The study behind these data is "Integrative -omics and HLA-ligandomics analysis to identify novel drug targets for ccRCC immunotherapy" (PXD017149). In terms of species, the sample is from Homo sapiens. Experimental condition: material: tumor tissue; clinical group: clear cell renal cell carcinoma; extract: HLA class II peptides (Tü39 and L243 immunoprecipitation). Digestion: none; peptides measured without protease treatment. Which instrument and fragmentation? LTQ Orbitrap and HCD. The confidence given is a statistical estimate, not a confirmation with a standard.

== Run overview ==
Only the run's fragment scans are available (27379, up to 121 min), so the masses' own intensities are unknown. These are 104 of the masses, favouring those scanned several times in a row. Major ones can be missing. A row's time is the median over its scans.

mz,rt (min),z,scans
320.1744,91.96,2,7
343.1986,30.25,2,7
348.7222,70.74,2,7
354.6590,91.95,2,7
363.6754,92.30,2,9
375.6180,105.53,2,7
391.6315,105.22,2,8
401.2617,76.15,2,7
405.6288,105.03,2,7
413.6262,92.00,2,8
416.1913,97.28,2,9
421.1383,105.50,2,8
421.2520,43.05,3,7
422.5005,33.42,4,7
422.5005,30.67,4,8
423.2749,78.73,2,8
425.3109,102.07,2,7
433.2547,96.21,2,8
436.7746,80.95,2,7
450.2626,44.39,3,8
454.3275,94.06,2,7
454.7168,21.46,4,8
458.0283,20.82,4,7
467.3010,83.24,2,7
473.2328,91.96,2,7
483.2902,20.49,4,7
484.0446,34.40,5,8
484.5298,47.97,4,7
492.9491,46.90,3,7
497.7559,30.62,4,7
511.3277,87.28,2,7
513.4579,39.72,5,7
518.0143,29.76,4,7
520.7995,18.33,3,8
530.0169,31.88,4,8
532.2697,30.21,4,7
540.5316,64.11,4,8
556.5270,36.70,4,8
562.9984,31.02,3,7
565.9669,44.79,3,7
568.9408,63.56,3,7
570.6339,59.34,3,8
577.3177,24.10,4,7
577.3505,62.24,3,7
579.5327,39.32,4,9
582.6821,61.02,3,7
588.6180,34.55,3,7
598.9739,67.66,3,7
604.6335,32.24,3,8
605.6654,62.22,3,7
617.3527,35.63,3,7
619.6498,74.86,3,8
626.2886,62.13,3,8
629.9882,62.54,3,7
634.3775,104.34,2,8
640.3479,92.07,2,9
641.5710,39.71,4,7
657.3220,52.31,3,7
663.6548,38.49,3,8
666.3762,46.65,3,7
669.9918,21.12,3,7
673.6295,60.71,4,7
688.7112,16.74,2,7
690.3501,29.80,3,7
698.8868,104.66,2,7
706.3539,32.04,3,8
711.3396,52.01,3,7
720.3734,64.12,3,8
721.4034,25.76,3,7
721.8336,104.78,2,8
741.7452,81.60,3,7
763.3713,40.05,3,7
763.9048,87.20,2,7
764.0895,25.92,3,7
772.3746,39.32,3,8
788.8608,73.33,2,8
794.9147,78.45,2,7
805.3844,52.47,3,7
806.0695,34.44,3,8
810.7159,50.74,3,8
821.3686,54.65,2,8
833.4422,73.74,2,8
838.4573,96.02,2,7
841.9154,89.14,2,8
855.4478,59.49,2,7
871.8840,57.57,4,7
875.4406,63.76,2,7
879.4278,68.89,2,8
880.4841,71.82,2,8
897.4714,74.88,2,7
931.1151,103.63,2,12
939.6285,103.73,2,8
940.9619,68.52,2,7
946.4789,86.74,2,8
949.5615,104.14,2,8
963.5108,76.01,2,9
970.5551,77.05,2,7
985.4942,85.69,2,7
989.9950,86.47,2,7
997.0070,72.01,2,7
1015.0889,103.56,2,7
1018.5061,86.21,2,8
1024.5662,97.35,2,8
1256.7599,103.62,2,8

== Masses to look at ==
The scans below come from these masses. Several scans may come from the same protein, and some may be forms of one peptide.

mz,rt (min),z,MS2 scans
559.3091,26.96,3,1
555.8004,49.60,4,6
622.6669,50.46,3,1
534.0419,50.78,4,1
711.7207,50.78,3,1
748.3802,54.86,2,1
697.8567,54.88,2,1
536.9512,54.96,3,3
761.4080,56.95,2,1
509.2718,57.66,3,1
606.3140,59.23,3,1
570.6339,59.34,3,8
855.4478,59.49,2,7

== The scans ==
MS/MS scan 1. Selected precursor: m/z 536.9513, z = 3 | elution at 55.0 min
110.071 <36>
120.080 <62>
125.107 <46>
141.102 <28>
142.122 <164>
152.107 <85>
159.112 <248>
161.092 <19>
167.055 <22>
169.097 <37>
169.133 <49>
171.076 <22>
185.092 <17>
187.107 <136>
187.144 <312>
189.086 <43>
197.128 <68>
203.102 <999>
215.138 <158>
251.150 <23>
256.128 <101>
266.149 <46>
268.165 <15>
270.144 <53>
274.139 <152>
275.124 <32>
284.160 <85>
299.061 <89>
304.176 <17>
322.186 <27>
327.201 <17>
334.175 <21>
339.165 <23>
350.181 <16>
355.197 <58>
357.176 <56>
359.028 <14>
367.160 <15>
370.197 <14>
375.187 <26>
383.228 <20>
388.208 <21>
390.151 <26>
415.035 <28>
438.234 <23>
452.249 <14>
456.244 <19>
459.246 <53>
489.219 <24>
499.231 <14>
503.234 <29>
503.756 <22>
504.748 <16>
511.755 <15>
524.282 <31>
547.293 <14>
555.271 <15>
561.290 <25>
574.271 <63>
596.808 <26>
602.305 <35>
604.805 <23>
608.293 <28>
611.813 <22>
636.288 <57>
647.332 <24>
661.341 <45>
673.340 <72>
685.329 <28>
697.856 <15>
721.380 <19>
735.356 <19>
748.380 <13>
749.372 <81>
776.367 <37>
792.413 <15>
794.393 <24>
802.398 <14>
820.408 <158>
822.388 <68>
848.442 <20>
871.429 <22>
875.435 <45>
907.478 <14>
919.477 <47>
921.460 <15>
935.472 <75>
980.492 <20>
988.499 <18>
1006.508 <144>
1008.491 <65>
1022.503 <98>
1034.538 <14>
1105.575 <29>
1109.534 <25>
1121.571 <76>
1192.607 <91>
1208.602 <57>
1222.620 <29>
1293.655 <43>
Peptide call: LTSVSVFVDHHLAPS
Confidence: 0.99
Protein: Complement C4-A (C4A, P0C0L4) (or a close relative)
Ions assigned:
mz,ion
203.102,y2 +PS
274.139,y3 +A
524.282,y5 +HL
661.341,y6 +H
776.367,y7 +D
875.435,y8 +V
1022.503,y9 +F
511.755,y9²⁺
1121.571,y10 +V
561.290,y10²⁺
1208.602,y11 +S
604.805,y11²⁺
697.856,y13²⁺ +SV
748.380,y14²⁺ +T
215.138,b2 +LT
1222.620,b11
611.813,b11²⁺
185.092,y2-H2O
256.128,y3-H2O
197.128,b2-H2O
284.160,b3-H2O
383.228,b4-H2O
187.144,a2
141.102,AP-CO internal
159.112,SV-CO internal
161.092,TS-CO internal
169.097,AP internal
171.076,TS-H2O internal
187.107,SV internal
189.086,TS internal
251.150,HL internal
275.124,HH internal
322.186,HLA internal
334.175,SVF internal
375.187,TSVS internal
388.208,HHL internal
390.151,DHH internal
459.246,HHLA internal
489.219,VDHH internal
499.231,FVDH internal
503.234,DHHL internal
110.071,H immonium
120.080,F immonium

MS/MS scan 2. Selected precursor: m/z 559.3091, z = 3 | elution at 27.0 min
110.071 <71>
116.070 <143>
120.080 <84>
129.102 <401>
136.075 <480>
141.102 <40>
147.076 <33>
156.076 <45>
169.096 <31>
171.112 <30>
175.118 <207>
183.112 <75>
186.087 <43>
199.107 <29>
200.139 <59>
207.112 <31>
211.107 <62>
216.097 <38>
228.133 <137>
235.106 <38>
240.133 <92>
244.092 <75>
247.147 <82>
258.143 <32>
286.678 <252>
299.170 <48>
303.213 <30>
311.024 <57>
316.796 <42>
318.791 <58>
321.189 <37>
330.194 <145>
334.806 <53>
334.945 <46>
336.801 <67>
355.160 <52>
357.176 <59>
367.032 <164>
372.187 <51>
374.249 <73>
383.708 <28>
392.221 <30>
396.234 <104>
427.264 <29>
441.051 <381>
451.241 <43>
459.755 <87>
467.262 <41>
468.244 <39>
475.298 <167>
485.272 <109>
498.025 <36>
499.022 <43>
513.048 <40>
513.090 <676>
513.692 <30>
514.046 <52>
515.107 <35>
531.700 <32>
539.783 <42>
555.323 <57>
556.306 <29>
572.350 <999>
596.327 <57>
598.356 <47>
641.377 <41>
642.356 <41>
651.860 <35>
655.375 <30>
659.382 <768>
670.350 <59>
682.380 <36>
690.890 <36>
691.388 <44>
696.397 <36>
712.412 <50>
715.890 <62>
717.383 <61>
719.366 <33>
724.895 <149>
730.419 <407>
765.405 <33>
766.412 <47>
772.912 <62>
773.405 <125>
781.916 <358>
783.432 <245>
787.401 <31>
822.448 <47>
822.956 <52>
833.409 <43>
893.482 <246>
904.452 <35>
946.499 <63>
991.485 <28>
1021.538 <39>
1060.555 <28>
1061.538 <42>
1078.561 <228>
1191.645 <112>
Peptide call: INEKLGQYASPTAKR
Confidence: 0.99
Protein: Complement C4-A (C4A, P0C0L4) (or a close relative)
Ions assigned:
mz,ion
175.118,y1 +R
303.213,y2 +K
374.249,y3 +A
475.298,y4 +T
572.350,y5 +P
286.678,y5²⁺
659.382,y6 +S
330.194,y6²⁺
730.419,y7 +A
893.482,y8 +Y
1021.538,y9 +Q
1078.561,y10 +G
539.783,y10²⁺
1191.645,y11 +L
596.327,y11²⁺
724.895,y13²⁺ +EK
781.916,y14²⁺ +N
228.133,b2 +IN
357.176,b3 +E
485.272,b4 +K
598.356,b5 +L
655.375,b6 +G
783.432,b7 +Q
392.221,b7²⁺
946.499,b8 +Y
555.323,y5-NH3
641.377,y6-H2O
642.356,y6-NH3
321.189,y6-H2O²⁺
712.412,y7-H2O
1060.555,y10-H2O
1061.538,y10-NH3
651.860,y12-NH3²⁺
715.890,y13-H2O²⁺
772.912,y14-H2O²⁺
773.405,y14-NH3²⁺
211.107,b2-NH3
467.262,b4-H2O
468.244,b4-NH3
766.412,b7-NH3
383.708,b7-NH3²⁺
200.139,a2
171.112,LG internal
186.087,GQ internal
199.107,PT internal
207.112,YA-CO internal
216.097,NE-CO internal
235.106,YA internal
240.133,EK-H2O internal
244.092,NE internal
258.143,EK internal
299.170,LGQ internal
372.187,NEK internal
427.264,KLGQ internal
136.075,Y immonium

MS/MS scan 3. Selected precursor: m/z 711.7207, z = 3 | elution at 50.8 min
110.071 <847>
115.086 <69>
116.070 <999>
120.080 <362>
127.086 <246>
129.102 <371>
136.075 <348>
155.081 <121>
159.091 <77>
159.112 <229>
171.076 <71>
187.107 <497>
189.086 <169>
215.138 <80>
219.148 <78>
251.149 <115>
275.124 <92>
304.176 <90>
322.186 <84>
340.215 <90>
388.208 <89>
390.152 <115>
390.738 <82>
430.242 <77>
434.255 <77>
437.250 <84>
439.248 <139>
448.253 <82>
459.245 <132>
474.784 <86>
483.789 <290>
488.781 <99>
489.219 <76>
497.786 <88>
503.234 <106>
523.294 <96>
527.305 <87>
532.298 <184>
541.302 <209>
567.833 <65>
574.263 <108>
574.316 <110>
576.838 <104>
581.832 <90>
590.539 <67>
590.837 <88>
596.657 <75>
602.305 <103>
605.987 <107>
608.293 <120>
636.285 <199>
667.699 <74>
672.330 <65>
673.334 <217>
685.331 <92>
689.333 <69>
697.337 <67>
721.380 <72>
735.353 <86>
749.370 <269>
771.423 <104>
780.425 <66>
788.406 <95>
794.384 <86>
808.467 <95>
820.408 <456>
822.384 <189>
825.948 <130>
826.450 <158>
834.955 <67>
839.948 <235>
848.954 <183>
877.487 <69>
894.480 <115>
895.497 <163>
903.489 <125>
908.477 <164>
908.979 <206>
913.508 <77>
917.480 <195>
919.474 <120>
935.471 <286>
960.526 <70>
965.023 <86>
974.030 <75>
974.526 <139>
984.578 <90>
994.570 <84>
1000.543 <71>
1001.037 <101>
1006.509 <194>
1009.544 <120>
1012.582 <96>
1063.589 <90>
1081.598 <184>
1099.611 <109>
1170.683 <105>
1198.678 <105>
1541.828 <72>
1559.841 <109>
Peptide call: EPKRTLTSVSVFVDHHLAP
Confidence: 0.99
Protein: Complement C4-A (C4A, P0C0L4) (or a close relative)
Ions assigned:
mz,ion
116.070,y1 +P
187.107,y2 +A
437.250,y4 +HL
689.333,y6 +DH
788.406,y7 +V
935.471,y8 +F
913.508,b8
1012.582,b9 +V
1099.611,b10 +S
1198.678,b11 +V
1559.841,b14 +FVD
780.425,b14²⁺
848.954,b15²⁺ +H
917.480,b16²⁺ +H
974.030,b17²⁺ +L
1009.544,b18²⁺ +A
808.467,b7-H2O
895.497,b8-H2O
448.253,b8-H2O²⁺
994.570,b9-H2O
497.786,b9-H2O²⁺
1081.598,b10-H2O
541.302,b10-H2O²⁺
590.837,b11-H2O²⁺
1541.828,b14-H2O
771.423,b14-H2O²⁺
839.948,b15-H2O²⁺
908.477,b16-H2O²⁺
965.023,b17-H2O²⁺
1000.543,b18-H2O²⁺
1001.037,b18-NH3²⁺
984.578,a9
1170.683,a11
171.076,TS-H2O internal
189.086,TS internal
215.138,TL internal
251.149,HL internal
275.124,HH internal
322.186,HLA internal
388.208,HHL internal
390.152,DHH internal
459.245,HHLA internal
489.219,VDHH internal
503.234,DHHL internal
110.071,H immonium
120.080,F immonium
908.979,b16-H2O²⁺ 13C
974.526,b17²⁺ 13C

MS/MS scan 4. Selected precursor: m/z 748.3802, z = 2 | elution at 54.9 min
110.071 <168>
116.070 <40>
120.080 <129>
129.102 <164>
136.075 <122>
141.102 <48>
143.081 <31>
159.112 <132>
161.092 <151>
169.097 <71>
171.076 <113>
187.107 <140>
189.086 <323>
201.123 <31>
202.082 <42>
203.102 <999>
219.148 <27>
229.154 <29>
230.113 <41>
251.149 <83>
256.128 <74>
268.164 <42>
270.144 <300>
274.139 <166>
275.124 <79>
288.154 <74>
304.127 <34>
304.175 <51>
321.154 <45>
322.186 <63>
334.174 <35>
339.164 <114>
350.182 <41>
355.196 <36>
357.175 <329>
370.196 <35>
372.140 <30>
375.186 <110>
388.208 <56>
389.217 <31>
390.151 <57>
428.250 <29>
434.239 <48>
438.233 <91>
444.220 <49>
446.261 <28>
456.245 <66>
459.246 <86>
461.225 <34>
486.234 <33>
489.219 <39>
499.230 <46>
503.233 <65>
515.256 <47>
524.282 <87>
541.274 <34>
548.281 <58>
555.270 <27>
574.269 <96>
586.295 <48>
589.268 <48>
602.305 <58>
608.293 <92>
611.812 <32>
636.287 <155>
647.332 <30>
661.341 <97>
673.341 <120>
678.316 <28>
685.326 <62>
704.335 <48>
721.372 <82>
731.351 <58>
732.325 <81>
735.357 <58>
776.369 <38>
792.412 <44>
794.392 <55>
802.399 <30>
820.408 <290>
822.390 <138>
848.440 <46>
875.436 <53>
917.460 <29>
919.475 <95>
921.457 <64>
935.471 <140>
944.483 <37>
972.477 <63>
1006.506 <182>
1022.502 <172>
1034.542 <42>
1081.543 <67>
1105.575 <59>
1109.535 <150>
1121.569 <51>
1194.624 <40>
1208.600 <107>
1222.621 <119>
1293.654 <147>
Against scan 1, this peptide measures about 113.09 Da lighter. The peaks in common include that scan's y3, y5, y6, y7, y8, y9, y10 and y11. Shifted by that mass, divided by the ion's charge: scan 1's b11 to 1109.535 (b10 here), b11²⁺ to 555.270 (b10²⁺ here).
Peptide call: TSVSVFVDHHLAPS
Confidence: 0.99
Protein: Complement C4-A (C4A, P0C0L4) (or a close relative)
Ions assigned:
mz,ion
203.102,y2 +PS
274.139,y3 +A
524.282,y5 +HL
661.341,y6 +H
776.369,y7 +D
875.436,y8 +V
1022.502,y9 +F
1121.569,y10 +V
1208.600,y11 +S
189.086,b2 +TS
288.154,b3 +V
375.186,b4 +S
972.477,b9
1109.535,b10 +H
555.270,b10²⁺
1222.621,b11 +L
611.812,b11²⁺
1293.654,b12 +A
647.332,b12²⁺
256.128,y3-H2O
171.076,b2-H2O
270.144,b3-H2O
357.175,b4-H2O
456.245,b5-H2O
161.092,a2
944.483,a9
1081.543,a10
1194.624,a11
141.102,AP-CO internal
159.112,SV-CO internal
169.097,AP internal
187.107,SV internal
251.149,HL internal
275.124,HH internal
322.186,HLA internal
334.174,SVF internal
388.208,HHL internal
390.151,DHH internal
459.246,HHLA internal
489.219,VDHH internal
499.230,FVDH internal
503.233,DHHL internal
110.071,H immonium
120.080,F immonium

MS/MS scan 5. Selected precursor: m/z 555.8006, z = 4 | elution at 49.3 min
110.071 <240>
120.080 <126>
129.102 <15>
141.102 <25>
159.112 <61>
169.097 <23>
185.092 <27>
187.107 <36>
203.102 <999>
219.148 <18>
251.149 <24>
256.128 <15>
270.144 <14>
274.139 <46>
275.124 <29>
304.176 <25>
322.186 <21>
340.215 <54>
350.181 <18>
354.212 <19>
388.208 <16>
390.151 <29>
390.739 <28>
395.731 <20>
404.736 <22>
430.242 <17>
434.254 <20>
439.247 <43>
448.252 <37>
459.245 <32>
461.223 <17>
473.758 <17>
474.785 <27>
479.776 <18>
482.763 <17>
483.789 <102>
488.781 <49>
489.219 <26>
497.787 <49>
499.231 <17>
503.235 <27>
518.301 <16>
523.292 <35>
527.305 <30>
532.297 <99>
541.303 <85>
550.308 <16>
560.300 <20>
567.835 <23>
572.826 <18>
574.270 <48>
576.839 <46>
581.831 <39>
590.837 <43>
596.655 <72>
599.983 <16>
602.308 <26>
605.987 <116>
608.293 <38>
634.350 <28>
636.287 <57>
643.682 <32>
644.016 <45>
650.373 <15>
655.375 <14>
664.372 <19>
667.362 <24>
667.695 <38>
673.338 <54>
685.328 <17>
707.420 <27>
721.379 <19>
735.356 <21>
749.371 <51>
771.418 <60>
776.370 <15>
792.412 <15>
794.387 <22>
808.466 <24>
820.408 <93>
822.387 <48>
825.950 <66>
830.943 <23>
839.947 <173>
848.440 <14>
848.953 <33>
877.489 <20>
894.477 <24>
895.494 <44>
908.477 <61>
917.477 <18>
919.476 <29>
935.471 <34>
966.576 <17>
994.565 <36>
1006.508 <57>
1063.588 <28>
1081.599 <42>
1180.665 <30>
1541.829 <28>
Against scan 3, this peptide measures about 87.03 Da heavier. The peaks in common include that scan's b15²⁺ and b16²⁺. Moved by the same mass: that scan's y1 to 203.102 (y2 here), y2 to 274.139 (y3 here), y6 to 776.370 (y7 here).
Peptide call: EPKRTLTSVSVFVDHHLAPS
Confidence: 0.90
Protein: Complement C4-A (C4A, P0C0L4) (or a close relative)
Ions assigned:
mz,ion
203.102,y2 +PS
274.139,y3 +A
776.370,y7
550.308,b10²⁺
848.953,b15²⁺
917.477,b16²⁺ +H
185.092,y2-H2O
256.128,y3-H2O
169.097,b3-H2O²⁺
707.420,b6-H2O
354.212,b6-H2O²⁺
808.466,b7-H2O
404.736,b7-H2O²⁺
895.494,b8-H2O
448.252,b8-H2O²⁺
994.565,b9-H2O
497.787,b9-H2O²⁺
1081.599,b10-H2O
541.303,b10-H2O²⁺
1180.665,b11-H2O
590.837,b11-H2O²⁺
664.372,b12-H2O²⁺
1541.829,b14-H2O
771.418,b14-H2O²⁺
839.947,b15-H2O²⁺
908.477,b16-H2O²⁺
159.112,SV-CO internal
187.107,SV internal
251.149,HL internal
275.124,HH internal
322.186,HLA internal
388.208,HHL internal
390.151,DHH internal
459.245,HHLA internal
489.219,VDHH internal
499.231,FVDH internal
503.235,DHHL internal
110.071,H immonium
120.080,F immonium

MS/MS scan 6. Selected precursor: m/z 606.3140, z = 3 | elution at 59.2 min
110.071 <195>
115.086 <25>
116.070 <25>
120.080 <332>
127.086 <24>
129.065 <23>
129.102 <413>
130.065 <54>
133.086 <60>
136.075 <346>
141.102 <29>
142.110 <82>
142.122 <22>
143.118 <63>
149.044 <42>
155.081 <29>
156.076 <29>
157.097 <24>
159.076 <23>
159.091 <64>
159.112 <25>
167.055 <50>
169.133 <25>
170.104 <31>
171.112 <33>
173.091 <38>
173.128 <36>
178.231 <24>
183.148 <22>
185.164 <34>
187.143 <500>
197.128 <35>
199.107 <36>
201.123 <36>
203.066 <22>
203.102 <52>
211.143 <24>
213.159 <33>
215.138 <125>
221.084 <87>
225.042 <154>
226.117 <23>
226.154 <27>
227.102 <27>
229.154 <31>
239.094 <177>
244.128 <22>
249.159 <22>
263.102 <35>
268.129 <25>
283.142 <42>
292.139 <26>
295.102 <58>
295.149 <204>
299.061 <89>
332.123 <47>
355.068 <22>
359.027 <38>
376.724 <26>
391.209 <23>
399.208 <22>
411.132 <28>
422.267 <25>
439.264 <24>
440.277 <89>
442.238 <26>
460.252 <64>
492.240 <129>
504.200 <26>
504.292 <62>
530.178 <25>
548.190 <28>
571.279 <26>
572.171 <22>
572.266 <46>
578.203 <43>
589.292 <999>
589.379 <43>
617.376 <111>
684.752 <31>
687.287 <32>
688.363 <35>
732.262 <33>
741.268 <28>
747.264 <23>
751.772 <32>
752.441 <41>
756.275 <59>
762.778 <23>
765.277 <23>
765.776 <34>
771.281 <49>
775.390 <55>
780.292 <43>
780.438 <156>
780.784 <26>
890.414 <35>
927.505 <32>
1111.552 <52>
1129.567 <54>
Peptide call: GPHVLLYFDSVPTSRE
Confidence: 0.99
Protein: Complement C4-A (C4A, P0C0L4) (or a close relative)
Ions assigned:
mz,ion
492.240,y4
589.292,y5 +P
295.149,y5²⁺
688.363,y6 +V
775.390,y7 +S
890.414,y8 +D
155.081,b2 +GP
292.139,b3 +H
391.209,b4 +V
504.292,b5 +L
617.376,b6 +L
780.438,b7 +Y
927.505,b8 +F
1129.567,b10 +DS
571.279,y5-H2O
572.266,y5-NH3
1111.552,b10-H2O
127.086,a2
589.379,a6
752.441,a7
169.133,VP-CO internal
171.112,PT-CO internal
185.164,VL-CO internal
197.128,VP internal
199.107,PT internal
203.066,DS internal
213.159,VL internal
263.102,FD internal
442.238,PTSR internal
110.071,H immonium
120.080,F immonium
136.075,Y immonium

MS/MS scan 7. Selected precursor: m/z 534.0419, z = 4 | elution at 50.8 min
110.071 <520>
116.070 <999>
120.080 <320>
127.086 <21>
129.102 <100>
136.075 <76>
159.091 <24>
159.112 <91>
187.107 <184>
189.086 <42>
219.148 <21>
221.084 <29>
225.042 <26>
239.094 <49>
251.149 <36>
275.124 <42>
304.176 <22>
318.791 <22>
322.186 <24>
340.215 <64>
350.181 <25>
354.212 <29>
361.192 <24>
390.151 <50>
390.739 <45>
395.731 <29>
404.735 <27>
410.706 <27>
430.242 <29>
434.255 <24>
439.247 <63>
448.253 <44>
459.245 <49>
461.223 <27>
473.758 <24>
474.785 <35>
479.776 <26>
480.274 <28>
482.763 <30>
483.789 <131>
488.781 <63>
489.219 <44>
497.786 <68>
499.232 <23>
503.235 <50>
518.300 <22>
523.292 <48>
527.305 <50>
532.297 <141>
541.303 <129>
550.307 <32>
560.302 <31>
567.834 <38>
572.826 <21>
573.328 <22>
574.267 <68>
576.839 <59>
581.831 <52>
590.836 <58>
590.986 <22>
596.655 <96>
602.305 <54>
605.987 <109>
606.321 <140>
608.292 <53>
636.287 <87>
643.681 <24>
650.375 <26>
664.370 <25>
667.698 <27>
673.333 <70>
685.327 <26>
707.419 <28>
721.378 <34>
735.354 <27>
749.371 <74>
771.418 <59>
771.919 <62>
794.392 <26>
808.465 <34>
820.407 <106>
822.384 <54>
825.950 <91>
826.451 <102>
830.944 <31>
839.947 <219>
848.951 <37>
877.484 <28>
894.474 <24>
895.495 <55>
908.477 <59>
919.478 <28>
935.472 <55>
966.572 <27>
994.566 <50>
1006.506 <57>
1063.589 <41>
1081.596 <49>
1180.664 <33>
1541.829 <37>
Same neutral mass as scan 3, in a different charge state and at about the same time. Shared peaks include that scan's b15²⁺, y1, y2 and y8.
Peptide call: EPKRTLTSVSVFVDHHLAP
Confidence: 0.90
Protein: Complement C4-A (C4A, P0C0L4) (or a close relative)
Ions assigned:
mz,ion
116.070,y1 +P
187.107,y2 +A
935.472,y8
550.307,b10²⁺
848.951,b15²⁺
707.419,b6-H2O
354.212,b6-H2O²⁺
808.465,b7-H2O
404.735,b7-H2O²⁺
895.495,b8-H2O
448.253,b8-H2O²⁺
994.566,b9-H2O
497.786,b9-H2O²⁺
1081.596,b10-H2O
541.303,b10-H2O²⁺
1180.664,b11-H2O
590.836,b11-H2O²⁺
664.370,b12-H2O²⁺
1541.829,b14-H2O
771.418,b14-H2O²⁺
839.947,b15-H2O²⁺
908.477,b16-H2O²⁺
189.086,TS internal
251.149,HL internal
275.124,HH internal
322.186,HLA internal
390.151,DHH internal
459.245,HHLA internal
489.219,VDHH internal
499.232,FVDH internal
503.235,DHHL internal
110.071,H immonium
120.080,F immonium
771.919,b14-H2O²⁺ 13C

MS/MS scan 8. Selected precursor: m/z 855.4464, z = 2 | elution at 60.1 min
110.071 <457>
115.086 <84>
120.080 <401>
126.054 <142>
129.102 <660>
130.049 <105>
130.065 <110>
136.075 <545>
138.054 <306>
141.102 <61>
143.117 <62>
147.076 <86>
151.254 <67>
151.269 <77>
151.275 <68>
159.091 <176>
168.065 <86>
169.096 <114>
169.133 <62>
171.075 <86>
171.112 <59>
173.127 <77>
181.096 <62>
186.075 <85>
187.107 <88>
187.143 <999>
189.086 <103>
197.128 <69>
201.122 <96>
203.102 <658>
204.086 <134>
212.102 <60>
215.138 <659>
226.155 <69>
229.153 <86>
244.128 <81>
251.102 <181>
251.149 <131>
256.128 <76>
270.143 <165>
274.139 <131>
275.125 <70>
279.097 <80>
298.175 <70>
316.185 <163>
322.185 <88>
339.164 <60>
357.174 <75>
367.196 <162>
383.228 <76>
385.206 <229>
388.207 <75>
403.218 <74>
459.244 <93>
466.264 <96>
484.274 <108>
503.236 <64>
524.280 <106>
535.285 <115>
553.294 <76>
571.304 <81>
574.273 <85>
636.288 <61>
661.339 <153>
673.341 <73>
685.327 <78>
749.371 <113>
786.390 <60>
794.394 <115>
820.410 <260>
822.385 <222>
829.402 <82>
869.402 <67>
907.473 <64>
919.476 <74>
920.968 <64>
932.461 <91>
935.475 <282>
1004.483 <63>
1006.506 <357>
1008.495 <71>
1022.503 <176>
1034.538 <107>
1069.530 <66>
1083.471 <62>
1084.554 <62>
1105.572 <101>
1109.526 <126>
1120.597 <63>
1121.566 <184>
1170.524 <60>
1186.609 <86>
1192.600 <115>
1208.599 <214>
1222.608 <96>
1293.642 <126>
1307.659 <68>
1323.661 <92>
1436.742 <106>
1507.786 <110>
Relative to scan 1, the neutral mass is about 101.05 Da heavier. The peaks in common include scan 1's y2, y3, y5, y6, y9, y10 and y11. Shifted by that mass: scan 1's b2 to 316.185 (b3 here), b11 to 1323.661 (b12 here).
Peptide call: TLTSVSVFVDHHLAPS
Confidence: 0.99
Protein: Complement C4-A (C4A, P0C0L4) (or a close relative)
Ions assigned:
mz,ion
203.102,y2 +PS
274.139,y3 +A
524.280,y5 +HL
661.339,y6 +H
1022.503,y9 +FVD
1121.566,y10 +V
1208.599,y11 +S
1307.659,y12 +V
215.138,b2 +TL
316.185,b3 +T
403.218,b4 +S
1186.609,b11
1323.661,b12 +H
1436.742,b13 +L
1507.786,b14 +A
256.128,y3-H2O
1004.483,y9-H2O
197.128,b2-H2O
298.175,b3-H2O
385.206,b4-H2O
484.274,b5-H2O
571.304,b6-H2O
187.143,a2
322.185,HLA internal
388.207,HHL internal
459.244,HHLA internal
503.236,DHHL internal
110.071,H immonium
120.080,F immonium

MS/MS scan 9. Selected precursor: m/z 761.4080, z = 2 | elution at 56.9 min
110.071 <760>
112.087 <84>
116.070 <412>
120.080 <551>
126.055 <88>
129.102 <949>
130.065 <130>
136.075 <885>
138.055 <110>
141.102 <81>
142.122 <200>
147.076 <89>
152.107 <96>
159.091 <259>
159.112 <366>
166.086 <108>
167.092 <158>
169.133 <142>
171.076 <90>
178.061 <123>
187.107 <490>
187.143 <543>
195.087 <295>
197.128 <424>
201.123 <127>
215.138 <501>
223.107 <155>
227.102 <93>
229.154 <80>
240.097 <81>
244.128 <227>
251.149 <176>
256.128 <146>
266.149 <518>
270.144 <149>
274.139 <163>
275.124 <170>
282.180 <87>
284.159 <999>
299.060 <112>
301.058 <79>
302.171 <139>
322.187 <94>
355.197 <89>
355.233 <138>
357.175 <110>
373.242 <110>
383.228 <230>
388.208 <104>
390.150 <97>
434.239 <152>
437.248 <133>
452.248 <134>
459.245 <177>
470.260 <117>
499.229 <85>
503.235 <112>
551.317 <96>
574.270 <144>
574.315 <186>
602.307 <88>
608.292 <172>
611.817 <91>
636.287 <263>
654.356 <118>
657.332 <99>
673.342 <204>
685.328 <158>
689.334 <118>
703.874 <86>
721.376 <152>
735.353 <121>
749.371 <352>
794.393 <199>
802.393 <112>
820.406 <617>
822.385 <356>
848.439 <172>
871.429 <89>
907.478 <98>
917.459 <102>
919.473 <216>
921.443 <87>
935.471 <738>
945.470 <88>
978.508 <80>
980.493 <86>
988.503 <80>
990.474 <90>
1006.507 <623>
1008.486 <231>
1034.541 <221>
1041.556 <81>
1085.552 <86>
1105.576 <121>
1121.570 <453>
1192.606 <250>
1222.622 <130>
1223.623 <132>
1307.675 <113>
Relative to scan 1, the neutral mass is about 87.03 Da lighter. Recurring here: scan 1's b2, b11 and b11²⁺. Shifted by that mass: that scan's y2 to 116.070 (y1 here), y3 to 187.107 (y2 here), y5 to 437.248 (y4 here), y7 to 689.334 (y6 here), y9 to 935.471 (y8 here).
Peptide call: LTSVSVFVDHHLAP
Confidence: 0.99
Protein: Complement C4-A (C4A, P0C0L4) (or a close relative)
Ions assigned:
mz,ion
116.070,y1 +P
187.107,y2 +A
437.248,y4 +HL
689.334,y6 +DH
935.471,y8 +FV
1034.541,y9 +V
1121.570,y10 +S
1307.675,y12 +SV
215.138,b2 +LT
302.171,b3 +S
1085.552,b10
1222.622,b11 +H
611.817,b11²⁺
703.874,b13²⁺ +LA
282.180,y3-H2O
917.459,y8-H2O
197.128,b2-H2O
284.159,b3-H2O
383.228,b4-H2O
470.260,b5-H2O
187.143,a2
256.128,SVS-H2O internal
274.139,SVS internal
322.187,HLA internal
388.208,HHL internal
390.150,DHH internal
459.245,HHLA internal
499.229,FVDH internal
503.235,DHHL internal
110.071,H immonium
120.080,F immonium
1223.623,b11 13C

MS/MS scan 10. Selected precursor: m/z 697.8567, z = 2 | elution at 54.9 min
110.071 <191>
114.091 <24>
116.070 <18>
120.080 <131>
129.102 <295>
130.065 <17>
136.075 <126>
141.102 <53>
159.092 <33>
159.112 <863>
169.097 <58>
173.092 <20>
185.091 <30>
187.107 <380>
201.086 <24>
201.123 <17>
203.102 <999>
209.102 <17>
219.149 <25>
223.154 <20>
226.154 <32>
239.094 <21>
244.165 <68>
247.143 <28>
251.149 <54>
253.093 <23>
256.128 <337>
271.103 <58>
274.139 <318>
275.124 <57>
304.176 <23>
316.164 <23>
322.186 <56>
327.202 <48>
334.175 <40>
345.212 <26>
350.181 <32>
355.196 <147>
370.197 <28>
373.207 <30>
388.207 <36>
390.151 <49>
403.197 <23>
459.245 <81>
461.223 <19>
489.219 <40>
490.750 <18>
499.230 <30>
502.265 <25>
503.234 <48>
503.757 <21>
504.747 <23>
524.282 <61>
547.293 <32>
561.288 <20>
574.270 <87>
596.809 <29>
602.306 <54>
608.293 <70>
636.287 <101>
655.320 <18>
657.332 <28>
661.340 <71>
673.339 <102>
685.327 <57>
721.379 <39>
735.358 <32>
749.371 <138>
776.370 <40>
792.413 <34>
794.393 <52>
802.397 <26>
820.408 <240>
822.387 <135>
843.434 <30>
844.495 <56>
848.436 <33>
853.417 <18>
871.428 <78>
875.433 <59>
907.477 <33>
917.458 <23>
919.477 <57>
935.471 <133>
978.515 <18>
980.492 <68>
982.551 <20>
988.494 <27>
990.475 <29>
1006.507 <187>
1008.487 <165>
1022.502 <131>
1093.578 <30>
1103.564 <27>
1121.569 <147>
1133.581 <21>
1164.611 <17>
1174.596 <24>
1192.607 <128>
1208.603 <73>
Relative to scan 4, the neutral mass is about 101.05 Da lighter. Shared peaks include that scan's y2, y5, y6, y7, y8, y9 and y11. Shifted by that mass, divided by the ion's charge: that scan's b3 to 187.107 (b2 here), b4 to 274.139 (b3 here), b9 to 871.428 (b8 here), b10 to 1008.487 (b9 here), b10²⁺ to 504.747 (b9²⁺ here).
Peptide call: SVSVFVDHHLAPS
Confidence: 0.99
Protein: Complement C4-A (C4A, P0C0L4) (or a close relative)
Ions assigned:
mz,ion
203.102,y2 +PS
524.282,y5 +HLA
661.340,y6 +H
776.370,y7 +D
875.433,y8 +V
1022.502,y9 +F
1208.603,y11 +SV
187.107,b2 +SV
274.139,b3 +S
373.207,b4 +V
871.428,b8
1008.487,b9 +H
504.747,b9²⁺
1121.569,b10 +L
561.288,b10²⁺
1192.607,b11 +A
596.809,b11²⁺
185.091,y2-H2O
169.097,b2-H2O
256.128,b3-H2O
355.196,b4-H2O
502.265,b5-H2O
853.417,b8-H2O
990.475,b9-H2O
1103.564,b10-H2O
1174.596,b11-H2O
159.112,a2
345.212,a4
843.434,a8
980.492,a9
1093.578,a10
1164.611,a11
219.149,VF-CO internal
223.154,HL-CO internal
247.143,VF internal
251.149,HL internal
253.093,DH internal
275.124,HH internal
316.164,SVF-H2O internal
322.186,HLA internal
334.175,SVF internal
388.207,HHL internal
390.151,DHH internal
459.245,HHLA internal
489.219,VDHH internal
499.230,FVDH internal
503.234,DHHL internal
110.071,H immonium
120.080,F immonium

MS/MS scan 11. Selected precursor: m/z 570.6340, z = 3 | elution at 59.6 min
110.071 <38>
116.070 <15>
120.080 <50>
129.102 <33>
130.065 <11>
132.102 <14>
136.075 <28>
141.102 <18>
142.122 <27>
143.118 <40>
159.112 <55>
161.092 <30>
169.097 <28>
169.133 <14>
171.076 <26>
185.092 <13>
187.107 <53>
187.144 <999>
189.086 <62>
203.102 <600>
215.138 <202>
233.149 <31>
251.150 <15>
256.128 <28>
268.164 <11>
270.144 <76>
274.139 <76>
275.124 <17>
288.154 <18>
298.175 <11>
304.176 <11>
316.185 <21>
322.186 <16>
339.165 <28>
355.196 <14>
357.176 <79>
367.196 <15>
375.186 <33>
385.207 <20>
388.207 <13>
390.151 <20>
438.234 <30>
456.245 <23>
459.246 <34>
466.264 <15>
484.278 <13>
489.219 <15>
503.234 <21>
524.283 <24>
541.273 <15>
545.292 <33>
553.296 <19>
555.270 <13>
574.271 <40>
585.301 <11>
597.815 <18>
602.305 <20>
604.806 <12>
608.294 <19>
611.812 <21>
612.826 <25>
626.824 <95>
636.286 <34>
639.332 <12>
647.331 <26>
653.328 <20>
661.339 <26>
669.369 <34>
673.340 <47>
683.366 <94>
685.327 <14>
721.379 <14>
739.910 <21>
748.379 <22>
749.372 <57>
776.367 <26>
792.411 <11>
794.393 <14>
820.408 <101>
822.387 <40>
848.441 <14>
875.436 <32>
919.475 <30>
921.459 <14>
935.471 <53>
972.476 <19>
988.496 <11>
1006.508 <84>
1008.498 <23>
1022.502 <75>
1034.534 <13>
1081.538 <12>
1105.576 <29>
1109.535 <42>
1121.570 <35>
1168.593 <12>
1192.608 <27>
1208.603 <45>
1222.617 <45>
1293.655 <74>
The same neutral mass as scan 8, in a different charge state and at about the same time. Shared peaks include scan 8's b3, y2, y3, y5, y6, y9, y10 and y11.
Peptide call: TLTSVSVFVDHHLAPS
Confidence: 0.99
Protein: Complement C4-A (C4A, P0C0L4) (or a close relative)
Ions assigned:
mz,ion
203.102,y2 +PS
274.139,y3 +A
524.283,y5 +HL
661.339,y6 +H
776.367,y7 +D
875.436,y8 +V
1022.502,y9 +F
1121.570,y10 +V
1208.603,y11 +S
604.806,y11²⁺
748.379,y14²⁺ +TSV
215.138,b2 +TL
316.185,b3 +T
185.092,y2-H2O
256.128,y3-H2O
298.175,b3-H2O
385.207,b4-H2O
484.278,b5-H2O
1168.593,b11-H2O
653.328,b12-H2O²⁺
187.144,a2
141.102,AP-CO internal
159.112,SV-CO internal
161.092,TS-CO internal
169.097,AP internal
171.076,TS-H2O internal
187.107,SV internal
189.086,TS internal
251.150,HL internal
270.144,TSV-H2O internal
275.124,HH internal
288.154,TSV internal
322.186,HLA internal
375.186,TSVS internal
388.207,HHL internal
390.151,DHH internal
459.246,HHLA internal
489.219,VDHH internal
503.234,DHHL internal
110.071,H immonium
120.080,F immonium

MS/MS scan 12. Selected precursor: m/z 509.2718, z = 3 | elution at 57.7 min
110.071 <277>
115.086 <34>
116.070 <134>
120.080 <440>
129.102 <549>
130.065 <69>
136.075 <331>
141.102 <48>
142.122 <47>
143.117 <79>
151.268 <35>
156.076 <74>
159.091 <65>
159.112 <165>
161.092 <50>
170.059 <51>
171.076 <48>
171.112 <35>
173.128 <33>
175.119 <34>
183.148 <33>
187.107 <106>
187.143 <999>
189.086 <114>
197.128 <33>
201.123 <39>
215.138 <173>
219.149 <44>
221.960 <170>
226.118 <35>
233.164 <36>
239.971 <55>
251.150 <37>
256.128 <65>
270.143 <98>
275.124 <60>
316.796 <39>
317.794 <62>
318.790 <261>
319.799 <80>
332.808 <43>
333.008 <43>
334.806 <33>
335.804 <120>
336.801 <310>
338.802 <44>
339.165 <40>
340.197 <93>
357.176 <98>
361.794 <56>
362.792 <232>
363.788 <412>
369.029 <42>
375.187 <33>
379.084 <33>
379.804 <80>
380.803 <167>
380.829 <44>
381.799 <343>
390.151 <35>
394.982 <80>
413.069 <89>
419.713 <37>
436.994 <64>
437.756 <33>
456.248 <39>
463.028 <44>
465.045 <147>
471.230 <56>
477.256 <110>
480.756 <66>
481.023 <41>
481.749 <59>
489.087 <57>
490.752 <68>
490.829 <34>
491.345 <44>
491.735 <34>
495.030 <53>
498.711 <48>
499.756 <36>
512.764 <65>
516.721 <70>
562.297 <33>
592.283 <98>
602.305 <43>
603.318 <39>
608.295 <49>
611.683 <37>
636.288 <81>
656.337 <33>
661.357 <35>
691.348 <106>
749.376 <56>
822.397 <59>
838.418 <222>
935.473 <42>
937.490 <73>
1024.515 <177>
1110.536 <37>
Compared with scan 8, this peptide measures about 184.08 Da lighter. Shared peaks include scan 8's b2. Shifted by that mass: scan 8's y5 to 340.197 (y3 here), y6 to 477.256 (y4 here), y9 to 838.418 (y7 here), y10 to 937.490 (y8 here), y11 to 1024.515 (y9 here).
Peptide call: TLTSVSVFVDHHLA
Confidence: 0.99
Protein: Complement C4-A (C4A, P0C0L4) (or a close relative)
Ions assigned:
mz,ion
340.197,y3 +HLA
477.256,y4 +H
592.283,y5 +D
691.348,y6 +V
838.418,y7 +F
419.713,y7²⁺
937.490,y8 +V
1024.515,y9 +S
512.764,y9²⁺
562.297,y10²⁺ +V
656.337,y12²⁺ +TS
215.138,b2 +TL
197.128,b2-H2O
187.143,a2
375.187,TSVS internal
390.151,DHH internal
110.071,H immonium
120.080,F immonium

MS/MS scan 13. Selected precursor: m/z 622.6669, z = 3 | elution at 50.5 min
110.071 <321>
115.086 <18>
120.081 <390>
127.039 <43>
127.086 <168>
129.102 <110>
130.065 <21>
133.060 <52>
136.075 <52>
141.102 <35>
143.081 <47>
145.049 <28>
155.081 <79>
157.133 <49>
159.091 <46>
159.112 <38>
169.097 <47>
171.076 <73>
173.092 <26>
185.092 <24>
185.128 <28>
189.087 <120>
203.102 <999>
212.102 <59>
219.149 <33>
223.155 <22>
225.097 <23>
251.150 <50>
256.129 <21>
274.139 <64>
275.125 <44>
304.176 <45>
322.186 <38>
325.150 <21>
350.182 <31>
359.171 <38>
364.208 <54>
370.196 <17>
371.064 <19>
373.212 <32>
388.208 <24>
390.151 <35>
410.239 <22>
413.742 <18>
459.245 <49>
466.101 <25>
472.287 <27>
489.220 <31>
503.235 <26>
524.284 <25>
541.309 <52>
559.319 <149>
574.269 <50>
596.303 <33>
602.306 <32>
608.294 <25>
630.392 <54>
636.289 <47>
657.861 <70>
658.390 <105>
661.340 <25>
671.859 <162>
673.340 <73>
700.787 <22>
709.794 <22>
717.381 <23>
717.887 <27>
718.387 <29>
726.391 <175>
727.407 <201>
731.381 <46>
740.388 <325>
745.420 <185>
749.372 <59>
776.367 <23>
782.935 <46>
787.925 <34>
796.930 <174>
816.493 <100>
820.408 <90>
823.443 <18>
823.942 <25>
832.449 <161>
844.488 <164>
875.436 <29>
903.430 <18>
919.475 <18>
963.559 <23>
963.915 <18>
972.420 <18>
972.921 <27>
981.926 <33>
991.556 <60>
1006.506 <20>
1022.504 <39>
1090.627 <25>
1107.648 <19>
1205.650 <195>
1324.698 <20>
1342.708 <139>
Relative to scan 11, the neutral mass is about 156.10 Da heavier. Recurring here: that scan's y2, y3, y5, y6, y7, y8 and y9. Moved by the same mass: that scan's b3 to 472.287 (b4 here).
Peptide call: RTLTSVSVFVDHHLAPS
Confidence: 0.99
Protein: Complement C4-A (C4A, P0C0L4) (or a close relative)
Ions assigned:
mz,ion
203.102,y2 +PS
274.139,y3 +A
524.284,y5 +HL
661.340,y6 +H
776.367,y7 +D
875.436,y8 +V
1022.504,y9 +F
472.287,b4
559.319,b5 +S
658.390,b6 +V
745.420,b7 +S
373.212,b7²⁺
844.488,b8 +V
991.556,b9 +F
1090.627,b10 +V
1205.650,b11 +D
1342.708,b12 +H
671.859,b12²⁺
740.388,b13²⁺ +H
796.930,b14²⁺ +L
832.449,b15²⁺ +A
185.092,y2-H2O
256.129,y3-H2O
541.309,b5-H2O
727.407,b7-H2O
364.208,b7-H2O²⁺
413.742,b8-H2O²⁺
1324.698,b12-H2O
731.381,b13-H2O²⁺
787.925,b14-H2O²⁺
823.443,b15-H2O²⁺
823.942,b15-NH3²⁺
630.392,a6
816.493,a8
963.559,a9
141.102,AP-CO internal
157.133,LA-CO internal
169.097,AP internal
171.076,TS-H2O internal
185.128,LA internal
189.087,TS internal
223.155,HL-CO internal
251.150,HL internal
275.125,HH internal
322.186,HLA internal
388.208,HHL internal
390.151,DHH internal
459.245,HHLA internal
489.220,VDHH internal
503.235,DHHL internal
110.071,H immonium
120.081,F immonium

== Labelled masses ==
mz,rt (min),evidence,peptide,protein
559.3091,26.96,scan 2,INEKLGQYASPTAKR,C4A (or a close relative)
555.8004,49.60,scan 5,EPKRTLTSVSVFVDHHLAPS,C4A (or a close relative)
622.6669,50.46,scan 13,RTLTSVSVFVDHHLAPS,C4A (or a close relative)
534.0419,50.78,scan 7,EPKRTLTSVSVFVDHHLAP,C4A (or a close relative)
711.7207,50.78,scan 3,EPKRTLTSVSVFVDHHLAP,C4A (or a close relative)
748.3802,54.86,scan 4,TSVSVFVDHHLAPS,C4A (or a close relative)
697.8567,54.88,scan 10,SVSVFVDHHLAPS,C4A (or a close relative)
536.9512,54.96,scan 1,LTSVSVFVDHHLAPS,C4A (or a close relative)
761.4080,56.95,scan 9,LTSVSVFVDHHLAP,C4A (or a close relative)
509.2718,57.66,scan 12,TLTSVSVFVDHHLA,C4A (or a close relative)
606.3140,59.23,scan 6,GPHVLLYFDSVPTSRE,C4A (or a close relative)
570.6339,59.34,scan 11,TLTSVSVFVDHHLAPS,C4A (or a close relative)
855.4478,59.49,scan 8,TLTSVSVFVDHHLAPS,C4A (or a close relative)

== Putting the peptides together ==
- Scans 1, 2, 3, 4, 5, 6, 7, 8, 9, 10, 11, 12 and 13: 11 peptides of Complement C4-A (C4A, P0C0L4). These scans cover residues 521-540, 687-701 and 1519-1534 of its 1744 residues. Each could also come from a close relative.